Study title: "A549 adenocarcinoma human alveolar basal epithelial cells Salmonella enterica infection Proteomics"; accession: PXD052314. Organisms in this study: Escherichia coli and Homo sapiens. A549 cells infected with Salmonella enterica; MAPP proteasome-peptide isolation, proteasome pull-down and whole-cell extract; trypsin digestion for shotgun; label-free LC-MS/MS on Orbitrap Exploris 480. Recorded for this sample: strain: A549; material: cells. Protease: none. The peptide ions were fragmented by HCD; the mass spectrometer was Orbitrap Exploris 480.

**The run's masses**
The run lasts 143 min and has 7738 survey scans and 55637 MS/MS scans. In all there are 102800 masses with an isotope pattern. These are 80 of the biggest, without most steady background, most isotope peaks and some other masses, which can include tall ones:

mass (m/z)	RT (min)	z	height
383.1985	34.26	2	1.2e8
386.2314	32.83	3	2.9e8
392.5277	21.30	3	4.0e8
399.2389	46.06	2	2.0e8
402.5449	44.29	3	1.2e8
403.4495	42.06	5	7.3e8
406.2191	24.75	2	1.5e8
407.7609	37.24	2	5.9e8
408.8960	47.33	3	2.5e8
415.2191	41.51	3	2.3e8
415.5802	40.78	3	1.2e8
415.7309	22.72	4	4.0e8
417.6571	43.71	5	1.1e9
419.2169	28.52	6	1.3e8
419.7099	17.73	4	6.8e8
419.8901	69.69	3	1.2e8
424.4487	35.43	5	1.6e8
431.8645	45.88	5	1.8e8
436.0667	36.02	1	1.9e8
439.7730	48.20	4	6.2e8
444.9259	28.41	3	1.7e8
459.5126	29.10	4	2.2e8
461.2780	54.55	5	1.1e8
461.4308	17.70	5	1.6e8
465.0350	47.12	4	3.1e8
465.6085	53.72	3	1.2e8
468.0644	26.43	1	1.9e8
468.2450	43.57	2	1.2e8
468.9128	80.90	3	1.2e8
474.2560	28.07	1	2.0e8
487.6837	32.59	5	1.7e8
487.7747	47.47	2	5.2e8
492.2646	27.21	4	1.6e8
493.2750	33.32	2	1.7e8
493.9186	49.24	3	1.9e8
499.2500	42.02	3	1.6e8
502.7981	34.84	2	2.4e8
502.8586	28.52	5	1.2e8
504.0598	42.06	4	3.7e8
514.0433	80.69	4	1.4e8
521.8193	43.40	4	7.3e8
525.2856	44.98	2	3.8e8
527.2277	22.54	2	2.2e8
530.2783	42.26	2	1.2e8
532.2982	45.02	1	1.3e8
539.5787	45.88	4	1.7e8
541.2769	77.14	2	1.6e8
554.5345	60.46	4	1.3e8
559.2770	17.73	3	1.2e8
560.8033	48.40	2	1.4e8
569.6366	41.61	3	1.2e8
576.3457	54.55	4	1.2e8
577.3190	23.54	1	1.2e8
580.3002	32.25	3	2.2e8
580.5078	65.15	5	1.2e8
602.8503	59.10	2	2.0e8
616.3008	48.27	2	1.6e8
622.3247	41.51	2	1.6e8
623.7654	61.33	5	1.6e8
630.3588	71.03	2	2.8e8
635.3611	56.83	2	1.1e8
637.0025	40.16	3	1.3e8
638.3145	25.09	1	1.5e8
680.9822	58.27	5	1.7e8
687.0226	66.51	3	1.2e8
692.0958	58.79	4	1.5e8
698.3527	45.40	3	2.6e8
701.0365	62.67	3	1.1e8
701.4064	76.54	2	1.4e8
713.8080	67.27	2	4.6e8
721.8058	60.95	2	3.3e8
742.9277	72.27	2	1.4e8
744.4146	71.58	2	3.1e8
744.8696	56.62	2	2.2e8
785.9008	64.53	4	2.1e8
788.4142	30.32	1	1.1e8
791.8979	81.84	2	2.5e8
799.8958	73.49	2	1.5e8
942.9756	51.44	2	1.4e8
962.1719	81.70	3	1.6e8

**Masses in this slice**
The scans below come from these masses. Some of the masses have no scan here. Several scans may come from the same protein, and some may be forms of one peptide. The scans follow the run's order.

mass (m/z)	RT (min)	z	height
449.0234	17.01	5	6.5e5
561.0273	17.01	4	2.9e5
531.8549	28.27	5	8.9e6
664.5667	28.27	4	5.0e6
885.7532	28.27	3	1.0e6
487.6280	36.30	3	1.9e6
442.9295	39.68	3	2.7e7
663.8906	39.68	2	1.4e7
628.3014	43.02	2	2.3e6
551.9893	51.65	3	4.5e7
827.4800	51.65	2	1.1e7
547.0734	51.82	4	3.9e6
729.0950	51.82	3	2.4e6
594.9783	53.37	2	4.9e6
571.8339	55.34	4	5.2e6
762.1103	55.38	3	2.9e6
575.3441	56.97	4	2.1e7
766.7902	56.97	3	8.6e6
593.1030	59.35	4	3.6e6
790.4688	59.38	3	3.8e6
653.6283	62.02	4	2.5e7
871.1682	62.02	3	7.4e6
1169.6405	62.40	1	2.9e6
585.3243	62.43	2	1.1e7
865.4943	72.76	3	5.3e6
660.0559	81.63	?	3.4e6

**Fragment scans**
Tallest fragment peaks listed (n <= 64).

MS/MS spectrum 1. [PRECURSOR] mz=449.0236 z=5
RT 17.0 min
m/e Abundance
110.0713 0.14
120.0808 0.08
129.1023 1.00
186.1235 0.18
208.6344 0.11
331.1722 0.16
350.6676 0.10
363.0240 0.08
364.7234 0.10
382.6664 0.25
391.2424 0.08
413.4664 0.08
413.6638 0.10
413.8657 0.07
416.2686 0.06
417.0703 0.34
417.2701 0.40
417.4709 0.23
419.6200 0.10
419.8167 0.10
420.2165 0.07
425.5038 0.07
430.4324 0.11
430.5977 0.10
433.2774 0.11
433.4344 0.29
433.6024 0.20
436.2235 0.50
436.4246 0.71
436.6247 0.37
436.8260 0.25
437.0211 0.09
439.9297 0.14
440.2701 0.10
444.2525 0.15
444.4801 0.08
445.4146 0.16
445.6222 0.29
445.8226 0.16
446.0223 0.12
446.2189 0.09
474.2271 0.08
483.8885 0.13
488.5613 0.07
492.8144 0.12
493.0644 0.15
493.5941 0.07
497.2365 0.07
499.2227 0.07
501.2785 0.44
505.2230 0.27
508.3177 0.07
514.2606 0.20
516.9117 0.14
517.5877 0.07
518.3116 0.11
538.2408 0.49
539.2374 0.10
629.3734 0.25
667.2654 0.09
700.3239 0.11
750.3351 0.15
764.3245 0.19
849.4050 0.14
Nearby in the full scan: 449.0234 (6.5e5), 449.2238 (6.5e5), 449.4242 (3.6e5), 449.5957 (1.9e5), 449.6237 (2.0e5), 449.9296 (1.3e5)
Peptide candidates:
- SRSLGKVGTRCCTKPESERM[Oxidation] (0.90)
What each peak is:
ion	m/z
b3	331.1722
y6-CH4SO++	350.6676
b7++	364.7234
y6++	382.6664
prec-CH4SO^5	436.2235
prec-CH4SO^5 M+1	436.4246
prec-CH4SO^5 M+2	436.6247
prec-CH4SO^5 M+3	436.8260
b4	444.2525
prec-NH3^5	445.6222
prec-NH3^5 M+1	445.8226
prec-NH3^5 M+2	446.0223
prec-NH3^5 M+3	446.2189
y4-CH4SO	474.2271
y8++	497.2365
b5	501.2785
y13+++	505.2230
y14+++	538.2408
b6	629.3734
y5	667.2654
y6-CH4SO	700.3239
y6	764.3245

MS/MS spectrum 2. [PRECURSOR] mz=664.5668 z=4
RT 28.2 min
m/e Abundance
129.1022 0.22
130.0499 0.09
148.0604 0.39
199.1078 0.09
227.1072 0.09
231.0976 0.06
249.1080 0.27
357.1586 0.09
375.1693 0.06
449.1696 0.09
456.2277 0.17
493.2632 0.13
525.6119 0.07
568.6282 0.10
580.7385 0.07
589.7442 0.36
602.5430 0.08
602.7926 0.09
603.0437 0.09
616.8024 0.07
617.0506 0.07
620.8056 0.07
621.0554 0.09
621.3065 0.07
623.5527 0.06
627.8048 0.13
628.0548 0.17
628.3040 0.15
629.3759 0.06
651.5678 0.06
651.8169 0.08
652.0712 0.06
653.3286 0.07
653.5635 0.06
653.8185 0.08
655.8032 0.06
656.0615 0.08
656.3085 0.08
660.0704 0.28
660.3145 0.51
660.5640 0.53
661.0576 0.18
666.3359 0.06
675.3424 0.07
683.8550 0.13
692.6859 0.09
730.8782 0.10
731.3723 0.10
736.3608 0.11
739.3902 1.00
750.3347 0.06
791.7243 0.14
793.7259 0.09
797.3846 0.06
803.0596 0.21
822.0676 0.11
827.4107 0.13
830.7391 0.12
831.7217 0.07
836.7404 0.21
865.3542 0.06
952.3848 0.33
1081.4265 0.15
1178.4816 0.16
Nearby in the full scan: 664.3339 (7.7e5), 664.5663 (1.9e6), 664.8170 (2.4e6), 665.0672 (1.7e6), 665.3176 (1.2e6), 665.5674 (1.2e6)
Relative to scan 1, this peptide measures about 414.16 Da heavier. Shared peaks include that scan's b6. Shifted by that mass, divided by the ion's charge: that scan's y5 to 1081.4265 (y9 here), y6 to 1178.4816 (y10 here), y6++ to 589.7442 (y10++ here).
Peptide candidates:
- SRSLGKVGTRCCTKPESERMPCTE (0.90)
What each peak is:
ion	m/z
y1-H2O	130.0499
y1	148.0604
y2-H2O	231.0976
y2	249.1080
y4	449.1696
b14+++	493.2632
b15+++	525.6119
b16+++	568.6282
y10-H2O++	580.7385
y10++	589.7442
b6	629.3759
prec-H2O++++	660.0704
prec-NH3++++	660.3145
prec-NH3++++ M+1	660.5640
b13-H2O++	666.3359
b13++	675.3424
b19+++	692.6859
b14-NH3++	730.8782
b20+++	736.3608
b14++	739.3902
b22+++	803.0596
b23+++	836.7404
y7	865.3542
y8	952.3848
y9	1081.4265
y10	1178.4816

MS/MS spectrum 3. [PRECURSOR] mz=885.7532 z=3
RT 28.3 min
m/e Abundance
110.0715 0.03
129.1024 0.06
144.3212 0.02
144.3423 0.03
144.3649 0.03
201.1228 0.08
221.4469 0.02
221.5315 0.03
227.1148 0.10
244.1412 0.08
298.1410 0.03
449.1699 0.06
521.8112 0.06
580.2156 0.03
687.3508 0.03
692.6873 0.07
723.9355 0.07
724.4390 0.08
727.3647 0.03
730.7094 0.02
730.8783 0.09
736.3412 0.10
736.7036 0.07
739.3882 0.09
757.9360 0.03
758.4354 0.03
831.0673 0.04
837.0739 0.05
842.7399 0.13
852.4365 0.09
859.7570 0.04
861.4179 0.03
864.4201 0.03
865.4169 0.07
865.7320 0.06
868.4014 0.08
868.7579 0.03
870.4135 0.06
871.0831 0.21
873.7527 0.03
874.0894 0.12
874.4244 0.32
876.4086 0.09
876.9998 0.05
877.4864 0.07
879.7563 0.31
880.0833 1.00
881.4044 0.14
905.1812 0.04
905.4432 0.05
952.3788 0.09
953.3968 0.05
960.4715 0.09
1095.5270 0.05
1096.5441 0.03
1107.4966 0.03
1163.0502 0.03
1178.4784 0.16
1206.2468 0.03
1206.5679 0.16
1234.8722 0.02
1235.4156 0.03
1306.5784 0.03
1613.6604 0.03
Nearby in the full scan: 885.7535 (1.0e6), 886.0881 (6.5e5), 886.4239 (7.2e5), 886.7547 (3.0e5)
The same neutral mass as scan 2, at another charge and at about the same time. Recurring here: that scan's b14++, y4, y8 and y10.
Peptide candidates:
- SRSLGKVGTRCCTKPESERMPCTE (0.90)
What each peak is:
ion	m/z
internal SL	201.1228
b2-NH3	227.1148
b2	244.1412
y4	449.1699
b10++	521.8112
y5	580.2156
b14-NH3++	730.8783
b14++	739.3882
b16++	852.4365
prec-H2O+++	879.7563
prec-NH3+++	880.0833
y8	952.3788
b18++	960.4715
b20-NH3++	1095.5270
y21++	1163.0502
y10	1178.4784
y22++	1206.5679
y11	1306.5784
y14	1613.6604

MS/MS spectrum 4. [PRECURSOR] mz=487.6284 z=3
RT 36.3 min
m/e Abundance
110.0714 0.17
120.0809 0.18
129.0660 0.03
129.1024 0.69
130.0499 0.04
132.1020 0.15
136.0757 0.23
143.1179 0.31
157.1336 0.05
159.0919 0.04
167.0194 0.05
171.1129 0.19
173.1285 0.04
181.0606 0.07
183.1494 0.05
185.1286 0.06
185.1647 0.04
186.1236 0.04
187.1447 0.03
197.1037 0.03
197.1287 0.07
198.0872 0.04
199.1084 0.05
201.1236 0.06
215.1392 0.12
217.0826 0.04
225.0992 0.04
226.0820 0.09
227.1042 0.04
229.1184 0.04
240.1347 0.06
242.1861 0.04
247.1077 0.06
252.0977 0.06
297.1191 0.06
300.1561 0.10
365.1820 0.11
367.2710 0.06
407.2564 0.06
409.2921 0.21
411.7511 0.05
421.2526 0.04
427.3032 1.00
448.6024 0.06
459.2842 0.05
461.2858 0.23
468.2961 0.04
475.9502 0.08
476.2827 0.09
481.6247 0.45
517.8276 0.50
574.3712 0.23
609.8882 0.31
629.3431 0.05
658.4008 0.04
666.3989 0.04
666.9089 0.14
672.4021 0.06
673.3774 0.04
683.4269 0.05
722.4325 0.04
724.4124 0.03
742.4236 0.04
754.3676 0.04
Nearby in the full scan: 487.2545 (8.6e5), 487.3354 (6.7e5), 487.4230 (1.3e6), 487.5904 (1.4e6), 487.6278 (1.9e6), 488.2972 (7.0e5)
Peptide candidates:
- QNALIVRYTRKV (0.99)
What each peak is:
ion	m/z
imm(Y)	136.0757
b2-H2O	225.0992
b2-NH3	226.0820
b3-NH3	297.1191
y6++	411.7511
y7++	461.2858
prec-H2O+++	481.6247
y8++	517.8276
y9++	574.3712
y10++	609.8882
y11-NH3++	658.4008
y5	666.3989
y11++	666.9089
b11++	672.4021

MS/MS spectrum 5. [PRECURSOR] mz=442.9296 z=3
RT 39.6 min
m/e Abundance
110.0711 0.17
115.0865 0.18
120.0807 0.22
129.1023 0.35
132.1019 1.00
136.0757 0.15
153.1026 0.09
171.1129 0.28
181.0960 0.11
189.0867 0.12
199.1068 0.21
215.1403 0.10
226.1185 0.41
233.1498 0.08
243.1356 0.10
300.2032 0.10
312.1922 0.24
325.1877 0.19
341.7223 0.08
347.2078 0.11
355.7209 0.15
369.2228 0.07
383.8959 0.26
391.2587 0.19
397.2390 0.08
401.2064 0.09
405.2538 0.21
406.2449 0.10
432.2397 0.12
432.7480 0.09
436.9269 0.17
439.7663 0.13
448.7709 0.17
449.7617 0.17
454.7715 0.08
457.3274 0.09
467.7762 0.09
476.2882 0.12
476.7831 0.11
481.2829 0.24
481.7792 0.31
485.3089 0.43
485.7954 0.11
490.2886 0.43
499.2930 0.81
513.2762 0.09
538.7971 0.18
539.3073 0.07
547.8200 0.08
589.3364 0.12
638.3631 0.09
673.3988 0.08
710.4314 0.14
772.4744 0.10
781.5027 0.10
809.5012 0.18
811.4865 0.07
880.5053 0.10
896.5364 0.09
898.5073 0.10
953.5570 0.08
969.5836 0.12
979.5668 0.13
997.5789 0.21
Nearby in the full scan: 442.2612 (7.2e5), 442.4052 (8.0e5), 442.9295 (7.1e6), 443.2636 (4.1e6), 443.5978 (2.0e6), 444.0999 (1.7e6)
Peptide candidates:
- TRKVPQVSTPTL (0.99)
What each peak is:
ion	m/z
y1	132.1019
internal TP-CO	171.1129
internal TP-H2O	181.0960
internal ST	189.0867
internal TP	199.1068
y2-H2O	215.1403
internal PQ	226.1185
y2	233.1498
y3-H2O	312.1922
internal VPQ	325.1877
b6-NH3++	347.2078
b6++	355.7209
b3-NH3	369.2228
b7++	405.2538
prec-H2O+++	436.9269
b8-H2O++	439.7663
b8++	448.7709
b9-H2O++	490.2886
b9++	499.2930
b10-NH3++	539.3073
b10++	547.8200
b11-H2O++	589.3364
b6	710.4314
a7	781.5027
b7	809.5012
b8	896.5364
a9	969.5836
b9-H2O	979.5668
b9	997.5789

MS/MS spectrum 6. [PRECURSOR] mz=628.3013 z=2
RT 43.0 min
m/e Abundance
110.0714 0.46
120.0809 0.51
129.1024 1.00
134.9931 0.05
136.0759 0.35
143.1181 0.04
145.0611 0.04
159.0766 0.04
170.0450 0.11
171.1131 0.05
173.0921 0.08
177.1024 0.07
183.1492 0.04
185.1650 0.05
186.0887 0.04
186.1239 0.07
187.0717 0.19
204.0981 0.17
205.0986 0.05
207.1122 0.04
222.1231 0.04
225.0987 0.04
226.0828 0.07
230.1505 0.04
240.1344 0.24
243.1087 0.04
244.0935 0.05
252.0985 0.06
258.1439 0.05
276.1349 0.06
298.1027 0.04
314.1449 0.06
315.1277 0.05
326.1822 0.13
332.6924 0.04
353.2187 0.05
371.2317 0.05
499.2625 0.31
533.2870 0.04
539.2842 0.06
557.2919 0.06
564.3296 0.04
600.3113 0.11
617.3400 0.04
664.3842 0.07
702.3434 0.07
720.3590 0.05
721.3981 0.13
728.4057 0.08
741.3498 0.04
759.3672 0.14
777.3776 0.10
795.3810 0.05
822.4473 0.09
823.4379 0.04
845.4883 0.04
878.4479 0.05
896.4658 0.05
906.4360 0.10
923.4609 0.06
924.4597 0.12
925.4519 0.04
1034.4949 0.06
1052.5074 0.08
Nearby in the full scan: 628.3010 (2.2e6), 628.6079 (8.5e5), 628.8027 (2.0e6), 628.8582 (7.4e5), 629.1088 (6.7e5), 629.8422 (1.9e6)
Peptide candidates:
- EKLGEYGFQNA (0.99)
What each peak is:
ion	m/z
imm(F)	120.0809
imm(Y)	136.0759
y2-H2O	186.0887
y2-NH3	187.0717
y2	204.0981
a2	230.1505
b2-H2O	240.1344
b2	258.1439
y3-H2O	314.1449
y3-NH3	315.1277
b3-H2O	353.2187
b3	371.2317
b5-H2O	539.2842
b5	557.2919
b6-H2O	702.3434
b6	720.3590
b7-H2O	759.3672
b7	777.3776
b8-H2O	906.4360
b8	924.4597
b9-H2O	1034.4949
b9	1052.5074
Another precursor seems to contribute: RQVDTKTGKLKIGTYTGPLQHGI/4 at m/z 628.61, with y3 326.1822, b4 499.2625, b5 600.3113, y7 721.3981, b6 728.4057, y8 822.4473

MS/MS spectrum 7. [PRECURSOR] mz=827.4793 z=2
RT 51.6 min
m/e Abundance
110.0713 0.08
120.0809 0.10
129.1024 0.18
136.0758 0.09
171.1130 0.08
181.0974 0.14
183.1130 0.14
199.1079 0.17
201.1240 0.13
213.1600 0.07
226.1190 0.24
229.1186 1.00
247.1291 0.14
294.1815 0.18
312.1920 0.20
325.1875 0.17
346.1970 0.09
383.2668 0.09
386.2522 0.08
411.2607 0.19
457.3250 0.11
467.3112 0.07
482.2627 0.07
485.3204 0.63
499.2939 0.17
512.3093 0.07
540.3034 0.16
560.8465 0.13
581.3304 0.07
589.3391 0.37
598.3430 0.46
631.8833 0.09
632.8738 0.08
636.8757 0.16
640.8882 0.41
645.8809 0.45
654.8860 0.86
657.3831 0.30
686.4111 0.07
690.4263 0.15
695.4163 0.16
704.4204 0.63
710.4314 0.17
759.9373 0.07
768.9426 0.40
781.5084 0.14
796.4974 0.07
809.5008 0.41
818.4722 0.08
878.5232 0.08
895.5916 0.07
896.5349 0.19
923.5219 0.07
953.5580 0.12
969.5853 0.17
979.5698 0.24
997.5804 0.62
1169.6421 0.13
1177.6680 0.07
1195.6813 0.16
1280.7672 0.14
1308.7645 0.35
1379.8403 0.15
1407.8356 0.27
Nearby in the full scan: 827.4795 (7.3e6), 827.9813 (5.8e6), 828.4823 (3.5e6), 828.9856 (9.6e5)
Relative to scan 5, the neutral mass is about 327.18 Da heavier. The peaks in common include scan 5's b6, b7, b8, b9 and b9++.
Peptide candidates:
- TRKVPQVSTPTLVEV (0.99)
What each peak is:
ion	m/z
internal TP-CO	171.1130
internal TP-H2O	181.0974
internal TP	199.1079
internal LV	213.1600
internal PQ	226.1190
y2-H2O	229.1186
y2	247.1291
internal PTL-H2O	294.1815
internal PTL	312.1920
internal VPQ	325.1875
y3	346.1970
b3	386.2522
internal PTLV	411.2607
a4	457.3250
b4-H2O	467.3112
b4	485.3204
b9++	499.2939
internal PTLVE	540.3034
b11-H2O++	589.3391
b11++	598.3430
b12-H2O++	645.8809
b12++	654.8860
y6	657.3831
b13-H2O++	695.4163
b13++	704.4204
b6	710.4314
b14-H2O++	759.9373
b14++	768.9426
a7	781.5084
b7	809.5008
prec-H2O++	818.4722
b8-H2O	878.5232
b8	896.5349
a9	969.5853
b9-H2O	979.5698
b9	997.5804
y11	1169.6421
b11-H2O	1177.6680
b11	1195.6813
a12	1280.7672
b12	1308.7645
a13	1379.8403
b13	1407.8356

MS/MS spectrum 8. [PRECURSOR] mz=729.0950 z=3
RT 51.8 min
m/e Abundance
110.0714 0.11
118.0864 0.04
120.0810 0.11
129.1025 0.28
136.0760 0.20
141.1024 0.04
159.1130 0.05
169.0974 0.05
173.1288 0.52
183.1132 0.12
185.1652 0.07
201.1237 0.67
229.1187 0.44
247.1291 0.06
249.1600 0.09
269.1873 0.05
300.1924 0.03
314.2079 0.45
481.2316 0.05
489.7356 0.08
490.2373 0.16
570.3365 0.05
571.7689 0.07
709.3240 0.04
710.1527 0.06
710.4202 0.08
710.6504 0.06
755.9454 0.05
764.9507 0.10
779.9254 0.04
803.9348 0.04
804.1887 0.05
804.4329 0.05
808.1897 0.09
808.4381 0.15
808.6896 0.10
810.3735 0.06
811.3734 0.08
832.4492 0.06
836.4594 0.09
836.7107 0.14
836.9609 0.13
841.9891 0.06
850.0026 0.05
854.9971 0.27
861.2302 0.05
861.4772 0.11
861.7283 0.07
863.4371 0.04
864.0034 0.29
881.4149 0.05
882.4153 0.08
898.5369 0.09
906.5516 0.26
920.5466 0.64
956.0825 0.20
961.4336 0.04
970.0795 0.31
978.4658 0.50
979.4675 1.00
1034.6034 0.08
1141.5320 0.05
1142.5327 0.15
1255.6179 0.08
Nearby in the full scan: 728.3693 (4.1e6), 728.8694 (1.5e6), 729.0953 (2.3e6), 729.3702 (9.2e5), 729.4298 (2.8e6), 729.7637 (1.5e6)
Compared with scan 7, this peptide measures about 531.32 Da heavier. Recurring here: scan 7's y2. Moved by the same mass, divided by the ion's charge: that scan's b9++ to 764.9507 (b13++ here), b11++ to 864.0034 (b15++ here), b12++ to 920.5466 (b16++ here), b13++ to 970.0795 (b17++ here), b14++ to 1034.6034 (b18++ here).
Peptide candidates:
- IVRYTRKVPQVSTPTLVEV (0.90)
What each peak is:
ion	m/z
y1	118.0864
imm(Y)	136.0760
a2	185.1652
y2-H2O	229.1187
y2	247.1291
internal TLV	314.2079
b13-H2O++	755.9454
b13++	764.9507
b15-H2O++	854.9971
b15++	864.0034
b16++	920.5466
b17++	970.0795
b18++	1034.6034

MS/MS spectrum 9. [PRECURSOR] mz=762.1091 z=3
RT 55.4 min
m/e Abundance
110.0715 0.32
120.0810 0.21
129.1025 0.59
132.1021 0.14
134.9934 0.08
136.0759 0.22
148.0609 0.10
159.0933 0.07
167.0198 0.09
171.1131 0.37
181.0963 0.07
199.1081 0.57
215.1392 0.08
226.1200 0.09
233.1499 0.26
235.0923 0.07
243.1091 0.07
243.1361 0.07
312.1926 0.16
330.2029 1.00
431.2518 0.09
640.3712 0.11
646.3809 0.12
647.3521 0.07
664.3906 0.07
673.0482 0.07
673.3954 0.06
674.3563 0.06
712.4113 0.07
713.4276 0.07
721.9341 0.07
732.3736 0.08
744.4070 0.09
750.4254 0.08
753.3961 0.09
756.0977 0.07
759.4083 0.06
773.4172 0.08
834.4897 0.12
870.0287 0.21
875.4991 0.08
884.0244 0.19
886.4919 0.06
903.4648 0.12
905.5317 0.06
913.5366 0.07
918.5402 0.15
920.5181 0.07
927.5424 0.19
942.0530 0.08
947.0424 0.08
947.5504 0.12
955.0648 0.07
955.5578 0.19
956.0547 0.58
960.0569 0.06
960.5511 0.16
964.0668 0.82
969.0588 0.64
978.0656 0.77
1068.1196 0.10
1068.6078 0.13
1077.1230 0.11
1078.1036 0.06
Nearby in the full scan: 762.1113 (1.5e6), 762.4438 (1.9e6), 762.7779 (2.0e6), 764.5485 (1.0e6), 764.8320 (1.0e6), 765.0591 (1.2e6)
Relative to scan 5, the neutral mass is about 957.54 Da heavier. Shared peaks include scan 5's y1 and y2. Shifted by that mass, divided by the ion's charge: scan 5's b6++ to 834.4897 (b14++ here), b7++ to 884.0244 (b15++ here), b8++ to 927.5424 (b16++ here), b9++ to 978.0656 (b17++ here).
Peptide candidates:
- QNALIVRYTRKVPQVSTPTL (0.90)
What each peak is:
ion	m/z
y1	132.1021
imm(Y)	136.0759
internal TP-CO	171.1131
internal TP-H2O	181.0963
internal TP	199.1081
y2-H2O	215.1392
internal PQ	226.1200
y2	233.1499
b2	243.1091
y3-H2O	312.1926
y3	330.2029
y4	431.2518
b12-NH3++	713.4276
b12++	721.9341
b14++	834.4897
b15++	884.0244
b16-H2O++	918.5402
b16++	927.5424
b17-H2O++	969.0588
b17++	978.0656
b19-NH3++	1068.6078
b19++	1077.1230

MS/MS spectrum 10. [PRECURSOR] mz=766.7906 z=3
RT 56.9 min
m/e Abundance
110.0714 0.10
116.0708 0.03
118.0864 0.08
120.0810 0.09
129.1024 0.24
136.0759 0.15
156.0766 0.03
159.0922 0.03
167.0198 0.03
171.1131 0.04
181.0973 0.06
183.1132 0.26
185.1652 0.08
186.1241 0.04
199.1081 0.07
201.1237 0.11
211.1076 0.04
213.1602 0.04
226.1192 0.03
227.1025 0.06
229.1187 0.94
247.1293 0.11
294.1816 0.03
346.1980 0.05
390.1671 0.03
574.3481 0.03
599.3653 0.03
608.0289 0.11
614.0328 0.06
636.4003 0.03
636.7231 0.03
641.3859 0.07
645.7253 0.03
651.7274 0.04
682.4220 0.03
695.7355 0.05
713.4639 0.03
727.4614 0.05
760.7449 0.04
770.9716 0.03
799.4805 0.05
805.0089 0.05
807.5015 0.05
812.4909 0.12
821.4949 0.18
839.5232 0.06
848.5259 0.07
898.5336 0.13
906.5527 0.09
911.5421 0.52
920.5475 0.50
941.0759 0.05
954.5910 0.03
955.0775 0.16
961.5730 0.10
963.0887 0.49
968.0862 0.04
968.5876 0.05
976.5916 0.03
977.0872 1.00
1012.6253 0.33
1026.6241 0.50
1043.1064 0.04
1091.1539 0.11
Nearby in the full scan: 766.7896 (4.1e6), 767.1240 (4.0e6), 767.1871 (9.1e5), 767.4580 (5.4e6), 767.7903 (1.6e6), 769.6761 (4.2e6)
Relative to scan 8, this peptide measures about 113.09 Da heavier. Recurring here: scan 8's y1 and y2. Shifted by that mass, divided by the ion's charge: that scan's b13++ to 821.4949 (b14++ here), b15++ to 920.5475 (b16++ here), b16++ to 977.0872 (b17++ here), b17++ to 1026.6241 (b18++ here), b18++ to 1091.1539 (b19++ here).
Peptide candidates:
- LIVRYTRKVPQVSTPTLVEV (0.90)
What each peak is:
ion	m/z
y1	118.0864
imm(Y)	136.0759
internal TP-CO	171.1131
internal TP-H2O	181.0973
internal IV-CO	185.1652
internal TP	199.1081
internal IV	213.1602
internal PQ	226.1192
y2-H2O	229.1187
y2	247.1293
y3	346.1980
b12++	727.4614
b13++	770.9716
b14-H2O++	812.4909
b14++	821.4949
b16-H2O++	911.5421
b16++	920.5475
b17-H2O++	968.0862
b17-H2O++ M+1	968.5876
b17++	977.0872
b18++	1026.6241
b19++	1091.1539

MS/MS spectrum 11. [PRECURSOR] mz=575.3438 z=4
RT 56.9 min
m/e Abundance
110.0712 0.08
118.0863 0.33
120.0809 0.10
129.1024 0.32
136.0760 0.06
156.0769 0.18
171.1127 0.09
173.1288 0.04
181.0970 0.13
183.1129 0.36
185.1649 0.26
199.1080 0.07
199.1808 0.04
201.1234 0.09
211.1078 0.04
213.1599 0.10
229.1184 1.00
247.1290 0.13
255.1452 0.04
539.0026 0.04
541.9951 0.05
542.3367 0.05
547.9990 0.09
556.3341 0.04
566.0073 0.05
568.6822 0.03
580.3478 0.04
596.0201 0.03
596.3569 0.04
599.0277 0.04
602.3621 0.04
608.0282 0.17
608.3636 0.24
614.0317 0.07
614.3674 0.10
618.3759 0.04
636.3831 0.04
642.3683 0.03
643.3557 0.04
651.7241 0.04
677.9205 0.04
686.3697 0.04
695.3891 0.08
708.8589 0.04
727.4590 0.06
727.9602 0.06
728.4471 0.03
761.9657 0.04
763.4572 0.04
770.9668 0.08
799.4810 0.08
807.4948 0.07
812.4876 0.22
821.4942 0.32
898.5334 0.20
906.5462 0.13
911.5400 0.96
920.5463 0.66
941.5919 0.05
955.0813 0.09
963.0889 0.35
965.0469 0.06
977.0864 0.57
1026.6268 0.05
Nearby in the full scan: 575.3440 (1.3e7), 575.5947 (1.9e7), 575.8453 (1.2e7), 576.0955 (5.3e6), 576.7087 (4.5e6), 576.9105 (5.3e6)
The same neutral mass as scan 10, in a different charge state and at about the same time. Recurring here: scan 10's b12++, b13++, b14++, b16++, b17++, b18++, y1 and y2.
Peptide candidates:
- LIVRYTRKVPQVSTPTLVEV (0.90)
What each peak is:
ion	m/z
y1	118.0863
imm(Y)	136.0760
internal TP-CO	171.1127
internal TP-H2O	181.0970
internal IV-CO	185.1649
internal TP	199.1080
a2	199.1808
internal IV	213.1599
y2-H2O	229.1184
y2	247.1290
b14+++	547.9990
b15+++	580.3478
b16+++	614.0317
b16+++ M+1	614.3674
b17+++	651.7241
b11++	677.9205
b12++	727.4590
b12++ M+1	727.9602
b6-H2O	728.4471
b13-H2O++	761.9657
b13++	770.9668
b14-H2O++	812.4876
b14++	821.4942
b16-H2O++	911.5400
b16++	920.5463
b17++	977.0864
b18++	1026.6268

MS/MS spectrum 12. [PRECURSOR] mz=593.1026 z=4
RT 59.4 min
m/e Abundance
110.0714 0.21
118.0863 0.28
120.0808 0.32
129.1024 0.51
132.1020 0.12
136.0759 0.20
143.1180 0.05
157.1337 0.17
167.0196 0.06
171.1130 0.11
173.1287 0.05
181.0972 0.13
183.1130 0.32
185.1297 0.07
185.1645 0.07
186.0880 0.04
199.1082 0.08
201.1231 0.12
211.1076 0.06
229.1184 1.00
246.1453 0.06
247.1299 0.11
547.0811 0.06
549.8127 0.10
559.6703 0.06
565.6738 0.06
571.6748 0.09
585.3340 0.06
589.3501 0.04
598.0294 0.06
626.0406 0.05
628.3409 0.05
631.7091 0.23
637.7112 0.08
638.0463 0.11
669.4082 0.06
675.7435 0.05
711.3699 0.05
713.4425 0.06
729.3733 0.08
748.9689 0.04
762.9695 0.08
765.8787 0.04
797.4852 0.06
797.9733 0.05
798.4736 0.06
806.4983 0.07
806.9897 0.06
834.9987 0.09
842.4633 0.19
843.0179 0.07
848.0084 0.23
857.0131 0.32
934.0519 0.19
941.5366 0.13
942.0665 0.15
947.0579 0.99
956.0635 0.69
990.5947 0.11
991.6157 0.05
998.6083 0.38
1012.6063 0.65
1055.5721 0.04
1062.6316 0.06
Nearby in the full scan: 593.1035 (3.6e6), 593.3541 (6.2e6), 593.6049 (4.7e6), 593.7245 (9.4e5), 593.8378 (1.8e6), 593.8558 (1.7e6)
Relative to scan 10, the neutral mass is about 71.03 Da heavier. The peaks in common include that scan's y1 and y2. Moved by the same mass, divided by the ion's charge: scan 10's b12++ to 762.9695 (b13++ here), b13++ to 806.4983 (b14++ here), b14++ to 857.0131 (b15++ here), b16++ to 956.0635 (b17++ here), b17++ to 1012.6063 (b18++ here).
Peptide candidates:
- ALIVRYTRKVPQVSTPTLVEV (0.90)
What each peak is:
ion	m/z
y1	118.0863
imm(Y)	136.0759
a2	157.1337
internal TP-CO	171.1130
internal TP-H2O	181.0972
b2	185.1297
internal TP	199.1082
y2-H2O	229.1184
y2	247.1299
b15+++	571.6748
b17+++	637.7112
b17+++ M+1	638.0463
b12++	713.4425
b13++	762.9695
b14-H2O++	797.4852
b14-NH3++	797.9733
b14-NH3++ M+1	798.4736
b14++	806.4983
b15-H2O++	848.0084
b15++	857.0131
b17-H2O++	947.0579
b17++	956.0635
b18++	1012.6063
y10-NH3	1055.5721

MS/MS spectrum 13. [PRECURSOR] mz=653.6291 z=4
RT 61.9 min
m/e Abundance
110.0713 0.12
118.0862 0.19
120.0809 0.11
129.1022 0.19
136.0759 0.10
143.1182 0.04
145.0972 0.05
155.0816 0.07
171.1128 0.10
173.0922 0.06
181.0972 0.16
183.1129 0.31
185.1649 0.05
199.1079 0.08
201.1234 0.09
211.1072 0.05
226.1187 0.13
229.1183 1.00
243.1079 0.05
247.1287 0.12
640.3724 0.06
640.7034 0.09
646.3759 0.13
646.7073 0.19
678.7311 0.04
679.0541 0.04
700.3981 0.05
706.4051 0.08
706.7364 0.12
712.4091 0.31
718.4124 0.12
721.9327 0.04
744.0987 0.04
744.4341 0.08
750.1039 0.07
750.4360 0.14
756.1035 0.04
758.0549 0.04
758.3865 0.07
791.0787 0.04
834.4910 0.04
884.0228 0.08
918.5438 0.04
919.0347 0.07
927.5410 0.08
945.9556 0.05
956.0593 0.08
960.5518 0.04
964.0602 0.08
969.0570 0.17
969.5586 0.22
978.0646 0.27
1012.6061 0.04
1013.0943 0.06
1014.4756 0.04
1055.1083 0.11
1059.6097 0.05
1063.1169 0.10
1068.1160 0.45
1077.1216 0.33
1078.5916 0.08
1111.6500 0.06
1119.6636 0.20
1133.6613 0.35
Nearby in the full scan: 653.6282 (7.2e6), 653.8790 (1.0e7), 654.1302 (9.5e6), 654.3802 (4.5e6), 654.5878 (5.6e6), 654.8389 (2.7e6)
Relative to scan 12, the neutral mass is about 242.11 Da heavier. Recurring here: that scan's y1 and y2. Moved by the same mass, divided by the ion's charge: that scan's b12++ to 834.4910 (b14++ here), b13++ to 884.0228 (b15++ here), b14++ to 927.5410 (b16++ here), b15++ to 978.0646 (b17++ here), b17++ to 1077.1216 (b19++ here).
Peptide candidates:
- QNALIVRYTRKVPQVSTPTLVEV (0.99)
What each peak is:
ion	m/z
y1	118.0862
imm(Y)	136.0759
internal TP-CO	171.1128
internal TP-H2O	181.0972
internal TP	199.1079
internal PQ	226.1187
y2-H2O	229.1183
b2	243.1079
y2	247.1287
b19+++	718.4124
b12++	721.9327
b20+++	756.1035
b14++	834.4910
b15++	884.0228
b16-H2O++	918.5438
b16-NH3++	919.0347
b16++	927.5410
b17-H2O++	969.0570
b17-NH3++	969.5586
b17++	978.0646
b9	1059.6097
b19-H2O++	1068.1160
b19++	1077.1216
b20++	1133.6613

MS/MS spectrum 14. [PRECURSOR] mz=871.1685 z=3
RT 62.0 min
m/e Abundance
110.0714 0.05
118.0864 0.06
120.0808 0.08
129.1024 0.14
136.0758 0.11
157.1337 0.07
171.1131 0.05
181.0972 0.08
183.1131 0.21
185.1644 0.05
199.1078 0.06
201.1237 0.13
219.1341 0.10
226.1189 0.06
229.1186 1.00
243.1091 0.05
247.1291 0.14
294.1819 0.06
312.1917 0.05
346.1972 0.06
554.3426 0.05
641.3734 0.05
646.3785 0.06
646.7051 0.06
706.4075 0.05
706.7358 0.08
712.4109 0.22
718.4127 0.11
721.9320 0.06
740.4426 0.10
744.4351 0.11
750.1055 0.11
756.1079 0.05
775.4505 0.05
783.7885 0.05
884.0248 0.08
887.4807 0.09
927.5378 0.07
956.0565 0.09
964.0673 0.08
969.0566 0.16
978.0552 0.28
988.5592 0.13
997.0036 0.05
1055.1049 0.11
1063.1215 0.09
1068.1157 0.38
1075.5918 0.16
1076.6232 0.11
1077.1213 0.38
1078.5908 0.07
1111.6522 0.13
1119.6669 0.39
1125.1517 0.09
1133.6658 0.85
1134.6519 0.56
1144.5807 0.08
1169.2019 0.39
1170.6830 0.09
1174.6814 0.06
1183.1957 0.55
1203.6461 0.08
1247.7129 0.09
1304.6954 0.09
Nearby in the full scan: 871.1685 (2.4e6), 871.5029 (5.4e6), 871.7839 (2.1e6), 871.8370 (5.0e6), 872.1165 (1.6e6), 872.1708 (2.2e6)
The same neutral mass as scan 13, in a different charge state and at about the same time. Recurring here: scan 13's b12++, b15++, b16++, b17++, b19++, b20++, y1 and y2.
Peptide candidates:
- QNALIVRYTRKVPQVSTPTLVEV (0.90)
What each peak is:
ion	m/z
y1	118.0864
imm(Y)	136.0758
internal TP-CO	171.1131
internal TP-H2O	181.0972
internal TP	199.1078
internal PQ	226.1189
y2-H2O	229.1186
b2	243.1091
y2	247.1291
internal PTL-H2O	294.1819
internal PTL	312.1917
y3	346.1972
b12++	721.9320
b15++	884.0248
b16++	927.5378
b17-H2O++	969.0566
b17++	978.0552
b19-H2O++	1068.1157
b19++	1077.1213
b20-NH3++	1125.1517
b20++	1133.6658
b21-NH3++	1174.6814
b21++	1183.1957
b22++	1247.7129
Another precursor seems to contribute: VQRVASVM[Oxidation]QEYTQSGGVRPFGVSL/3 at m/z 871.11, with y2 219.1341, b5 554.3426, b6 641.3734, b7 740.4426, y7 775.4505, b8 887.4807, y10 988.5592, y11 1075.5918, b10 1144.5807, y12 1203.6461, y13 1304.6954

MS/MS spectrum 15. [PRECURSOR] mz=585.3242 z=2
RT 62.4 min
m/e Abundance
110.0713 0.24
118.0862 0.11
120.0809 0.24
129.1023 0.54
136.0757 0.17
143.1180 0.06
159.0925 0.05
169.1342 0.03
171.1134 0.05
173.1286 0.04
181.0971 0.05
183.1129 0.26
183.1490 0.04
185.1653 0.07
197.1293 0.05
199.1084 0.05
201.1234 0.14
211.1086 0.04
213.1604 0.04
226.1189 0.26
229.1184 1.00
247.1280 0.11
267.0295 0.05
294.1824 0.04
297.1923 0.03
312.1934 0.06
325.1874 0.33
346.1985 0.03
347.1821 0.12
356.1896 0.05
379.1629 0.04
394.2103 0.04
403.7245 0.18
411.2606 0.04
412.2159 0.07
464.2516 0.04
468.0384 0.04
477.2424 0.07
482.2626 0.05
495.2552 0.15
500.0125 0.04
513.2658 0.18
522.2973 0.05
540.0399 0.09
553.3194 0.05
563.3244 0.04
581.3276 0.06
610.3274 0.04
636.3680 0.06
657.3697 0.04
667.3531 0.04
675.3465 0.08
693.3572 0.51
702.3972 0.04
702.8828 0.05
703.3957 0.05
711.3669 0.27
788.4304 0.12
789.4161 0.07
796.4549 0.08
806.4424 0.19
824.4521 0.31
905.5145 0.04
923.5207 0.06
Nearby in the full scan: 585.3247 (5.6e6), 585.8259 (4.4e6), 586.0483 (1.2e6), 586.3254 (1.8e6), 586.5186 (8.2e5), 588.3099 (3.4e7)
Against scan 7, the neutral mass is about 484.31 Da lighter. Shared peaks include scan 7's y2 and y3. Moved by the same mass: scan 7's b6 to 226.1189 (b2 here), b7 to 325.1874 (b3 here), b8 to 412.2159 (b4 here), b9 to 513.2658 (b5 here), b11 to 711.3669 (b7 here).
Peptide candidates:
- PQVSTPTLVEV (0.99)
What each peak is:
ion	m/z
y1	118.0862
internal TP-CO	171.1134
internal TP-H2O	181.0971
internal LV-CO	185.1653
internal TP	199.1084
internal LV	213.1604
b2	226.1189
y2-H2O	229.1184
y2	247.1280
internal PTL-H2O	294.1824
a3	297.1923
internal PTL	312.1934
b3	325.1874
y3	346.1985
b4-H2O	394.2103
internal PTLV	411.2606
b4	412.2159
b5-H2O	495.2552
b5	513.2658
b7-H2O	693.3572
b7	711.3669
a8	796.4549
b8-H2O	806.4424
b8	824.4521
b9-H2O	905.5145
b9	923.5207

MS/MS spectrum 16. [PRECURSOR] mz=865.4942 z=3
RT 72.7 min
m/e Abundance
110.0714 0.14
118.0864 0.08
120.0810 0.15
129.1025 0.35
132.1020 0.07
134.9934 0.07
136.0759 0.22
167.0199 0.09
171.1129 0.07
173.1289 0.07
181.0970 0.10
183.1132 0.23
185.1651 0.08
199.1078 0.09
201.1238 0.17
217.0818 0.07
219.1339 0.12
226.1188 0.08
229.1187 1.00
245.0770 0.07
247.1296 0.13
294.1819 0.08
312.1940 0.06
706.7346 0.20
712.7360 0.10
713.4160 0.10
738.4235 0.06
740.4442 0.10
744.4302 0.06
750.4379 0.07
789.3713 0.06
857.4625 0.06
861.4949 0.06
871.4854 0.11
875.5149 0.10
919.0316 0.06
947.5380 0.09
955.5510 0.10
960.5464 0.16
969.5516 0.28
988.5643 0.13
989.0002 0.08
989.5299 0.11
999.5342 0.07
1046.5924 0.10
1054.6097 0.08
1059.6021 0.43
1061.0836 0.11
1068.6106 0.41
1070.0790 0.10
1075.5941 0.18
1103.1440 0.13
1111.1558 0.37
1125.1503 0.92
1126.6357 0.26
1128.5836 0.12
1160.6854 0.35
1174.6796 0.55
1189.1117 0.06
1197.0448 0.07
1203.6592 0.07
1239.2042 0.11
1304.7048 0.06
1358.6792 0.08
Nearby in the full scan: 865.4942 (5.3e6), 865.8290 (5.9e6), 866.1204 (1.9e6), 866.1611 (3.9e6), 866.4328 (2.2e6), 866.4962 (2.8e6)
Compared with scan 14, the neutral mass is about 17.02 Da lighter. The peaks in common include scan 14's y1 and y2. Moved by the same mass, divided by the ion's charge: scan 14's b12++ to 713.4160, b15++ to 875.5149, b16++ to 919.0316, b17++ to 969.5516, b19++ to 1068.6106.
Peptide candidates:
- [Gln->pyro-Glu]-QNALIVRYTRKVPQVSTPTLVEV (0.90)
What each peak is:
ion	m/z
y1	118.0864
imm(Y)	136.0759
internal TP-CO	171.1129
internal TP-H2O	181.0970
internal TP	199.1078
internal PQ	226.1188
y2-H2O	229.1187
y2	247.1296
internal PTL-H2O	294.1819
internal PTL	312.1940
b12++	713.4160
b15++	875.5149
b16++	919.0316
b17-H2O++	960.5464
b17++	969.5516
b19-H2O++	1059.6021
b19++	1068.6106
b20++	1125.1503
b21++	1174.6796
b22++	1239.2042
Another precursor seems to contribute: VQRVASVMQEYTQSGGVRPFGVSL/3 at m/z 865.78, with y1 132.1020, y2 219.1339, b7 740.4442, b8 871.4854, y10 988.5643, y11 1075.5941, b10 1128.5836, y12 1203.6592, y13 1304.7048

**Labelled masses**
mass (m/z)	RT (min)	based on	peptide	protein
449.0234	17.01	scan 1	SRSLGKVGTRCCTKPESERM[Oxidation]	ALB of Bos taurus, a contaminant
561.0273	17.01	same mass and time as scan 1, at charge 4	SRSLGKVGTRCCTKPESERM[Oxidation]	ALB of Bos taurus, a contaminant
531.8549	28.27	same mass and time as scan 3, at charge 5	SRSLGKVGTRCCTKPESERMPCTE	ALB of Bos taurus, a contaminant
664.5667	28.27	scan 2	SRSLGKVGTRCCTKPESERMPCTE	ALB of Bos taurus, a contaminant
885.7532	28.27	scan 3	SRSLGKVGTRCCTKPESERMPCTE	ALB of Bos taurus, a contaminant
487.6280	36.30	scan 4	QNALIVRYTRKV	ALB of Bos taurus, a contaminant
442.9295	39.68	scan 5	TRKVPQVSTPTL	ALB of Bos taurus, a contaminant
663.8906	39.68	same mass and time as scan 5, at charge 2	TRKVPQVSTPTL	ALB of Bos taurus, a contaminant
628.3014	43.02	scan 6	EKLGEYGFQNA	ALB of Bos taurus, a contaminant
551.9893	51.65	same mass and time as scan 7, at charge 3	TRKVPQVSTPTLVEV	ALB of Bos taurus, a contaminant
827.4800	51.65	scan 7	TRKVPQVSTPTLVEV	ALB of Bos taurus, a contaminant
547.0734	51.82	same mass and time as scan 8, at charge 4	IVRYTRKVPQVSTPTLVEV	ALB of Bos taurus, a contaminant
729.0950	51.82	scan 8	IVRYTRKVPQVSTPTLVEV	ALB of Bos taurus, a contaminant
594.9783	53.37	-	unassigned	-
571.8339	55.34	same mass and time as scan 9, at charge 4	QNALIVRYTRKVPQVSTPTL	ALB of Bos taurus, a contaminant
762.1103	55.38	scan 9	QNALIVRYTRKVPQVSTPTL	ALB of Bos taurus, a contaminant
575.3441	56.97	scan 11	LIVRYTRKVPQVSTPTLVEV	ALB of Bos taurus, a contaminant
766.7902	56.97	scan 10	LIVRYTRKVPQVSTPTLVEV	ALB of Bos taurus, a contaminant
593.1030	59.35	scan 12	ALIVRYTRKVPQVSTPTLVEV	ALB of Bos taurus, a contaminant
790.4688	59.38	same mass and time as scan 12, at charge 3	ALIVRYTRKVPQVSTPTLVEV	ALB of Bos taurus, a contaminant
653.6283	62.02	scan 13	QNALIVRYTRKVPQVSTPTLVEV	ALB of Bos taurus, a contaminant
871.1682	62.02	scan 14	QNALIVRYTRKVPQVSTPTLVEV	ALB of Bos taurus, a contaminant
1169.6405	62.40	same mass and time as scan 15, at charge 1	PQVSTPTLVEV	ALB of Bos taurus, a contaminant
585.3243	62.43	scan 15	PQVSTPTLVEV	ALB of Bos taurus, a contaminant
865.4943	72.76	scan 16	[Gln->pyro-Glu]-QNALIVRYTRKVPQVSTPTLVEV	ALB of Bos taurus, a contaminant
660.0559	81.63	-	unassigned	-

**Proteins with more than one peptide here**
- Scans 1, 2, 3, 4, 5, 6, 7, 8, 9, 10, 11, 12, 13, 14, 15 and 16: 12 peptides of Albumin (ALB, P02769, Bos taurus), a common contaminant. These scans cover residues 419-473 of its 607 residues.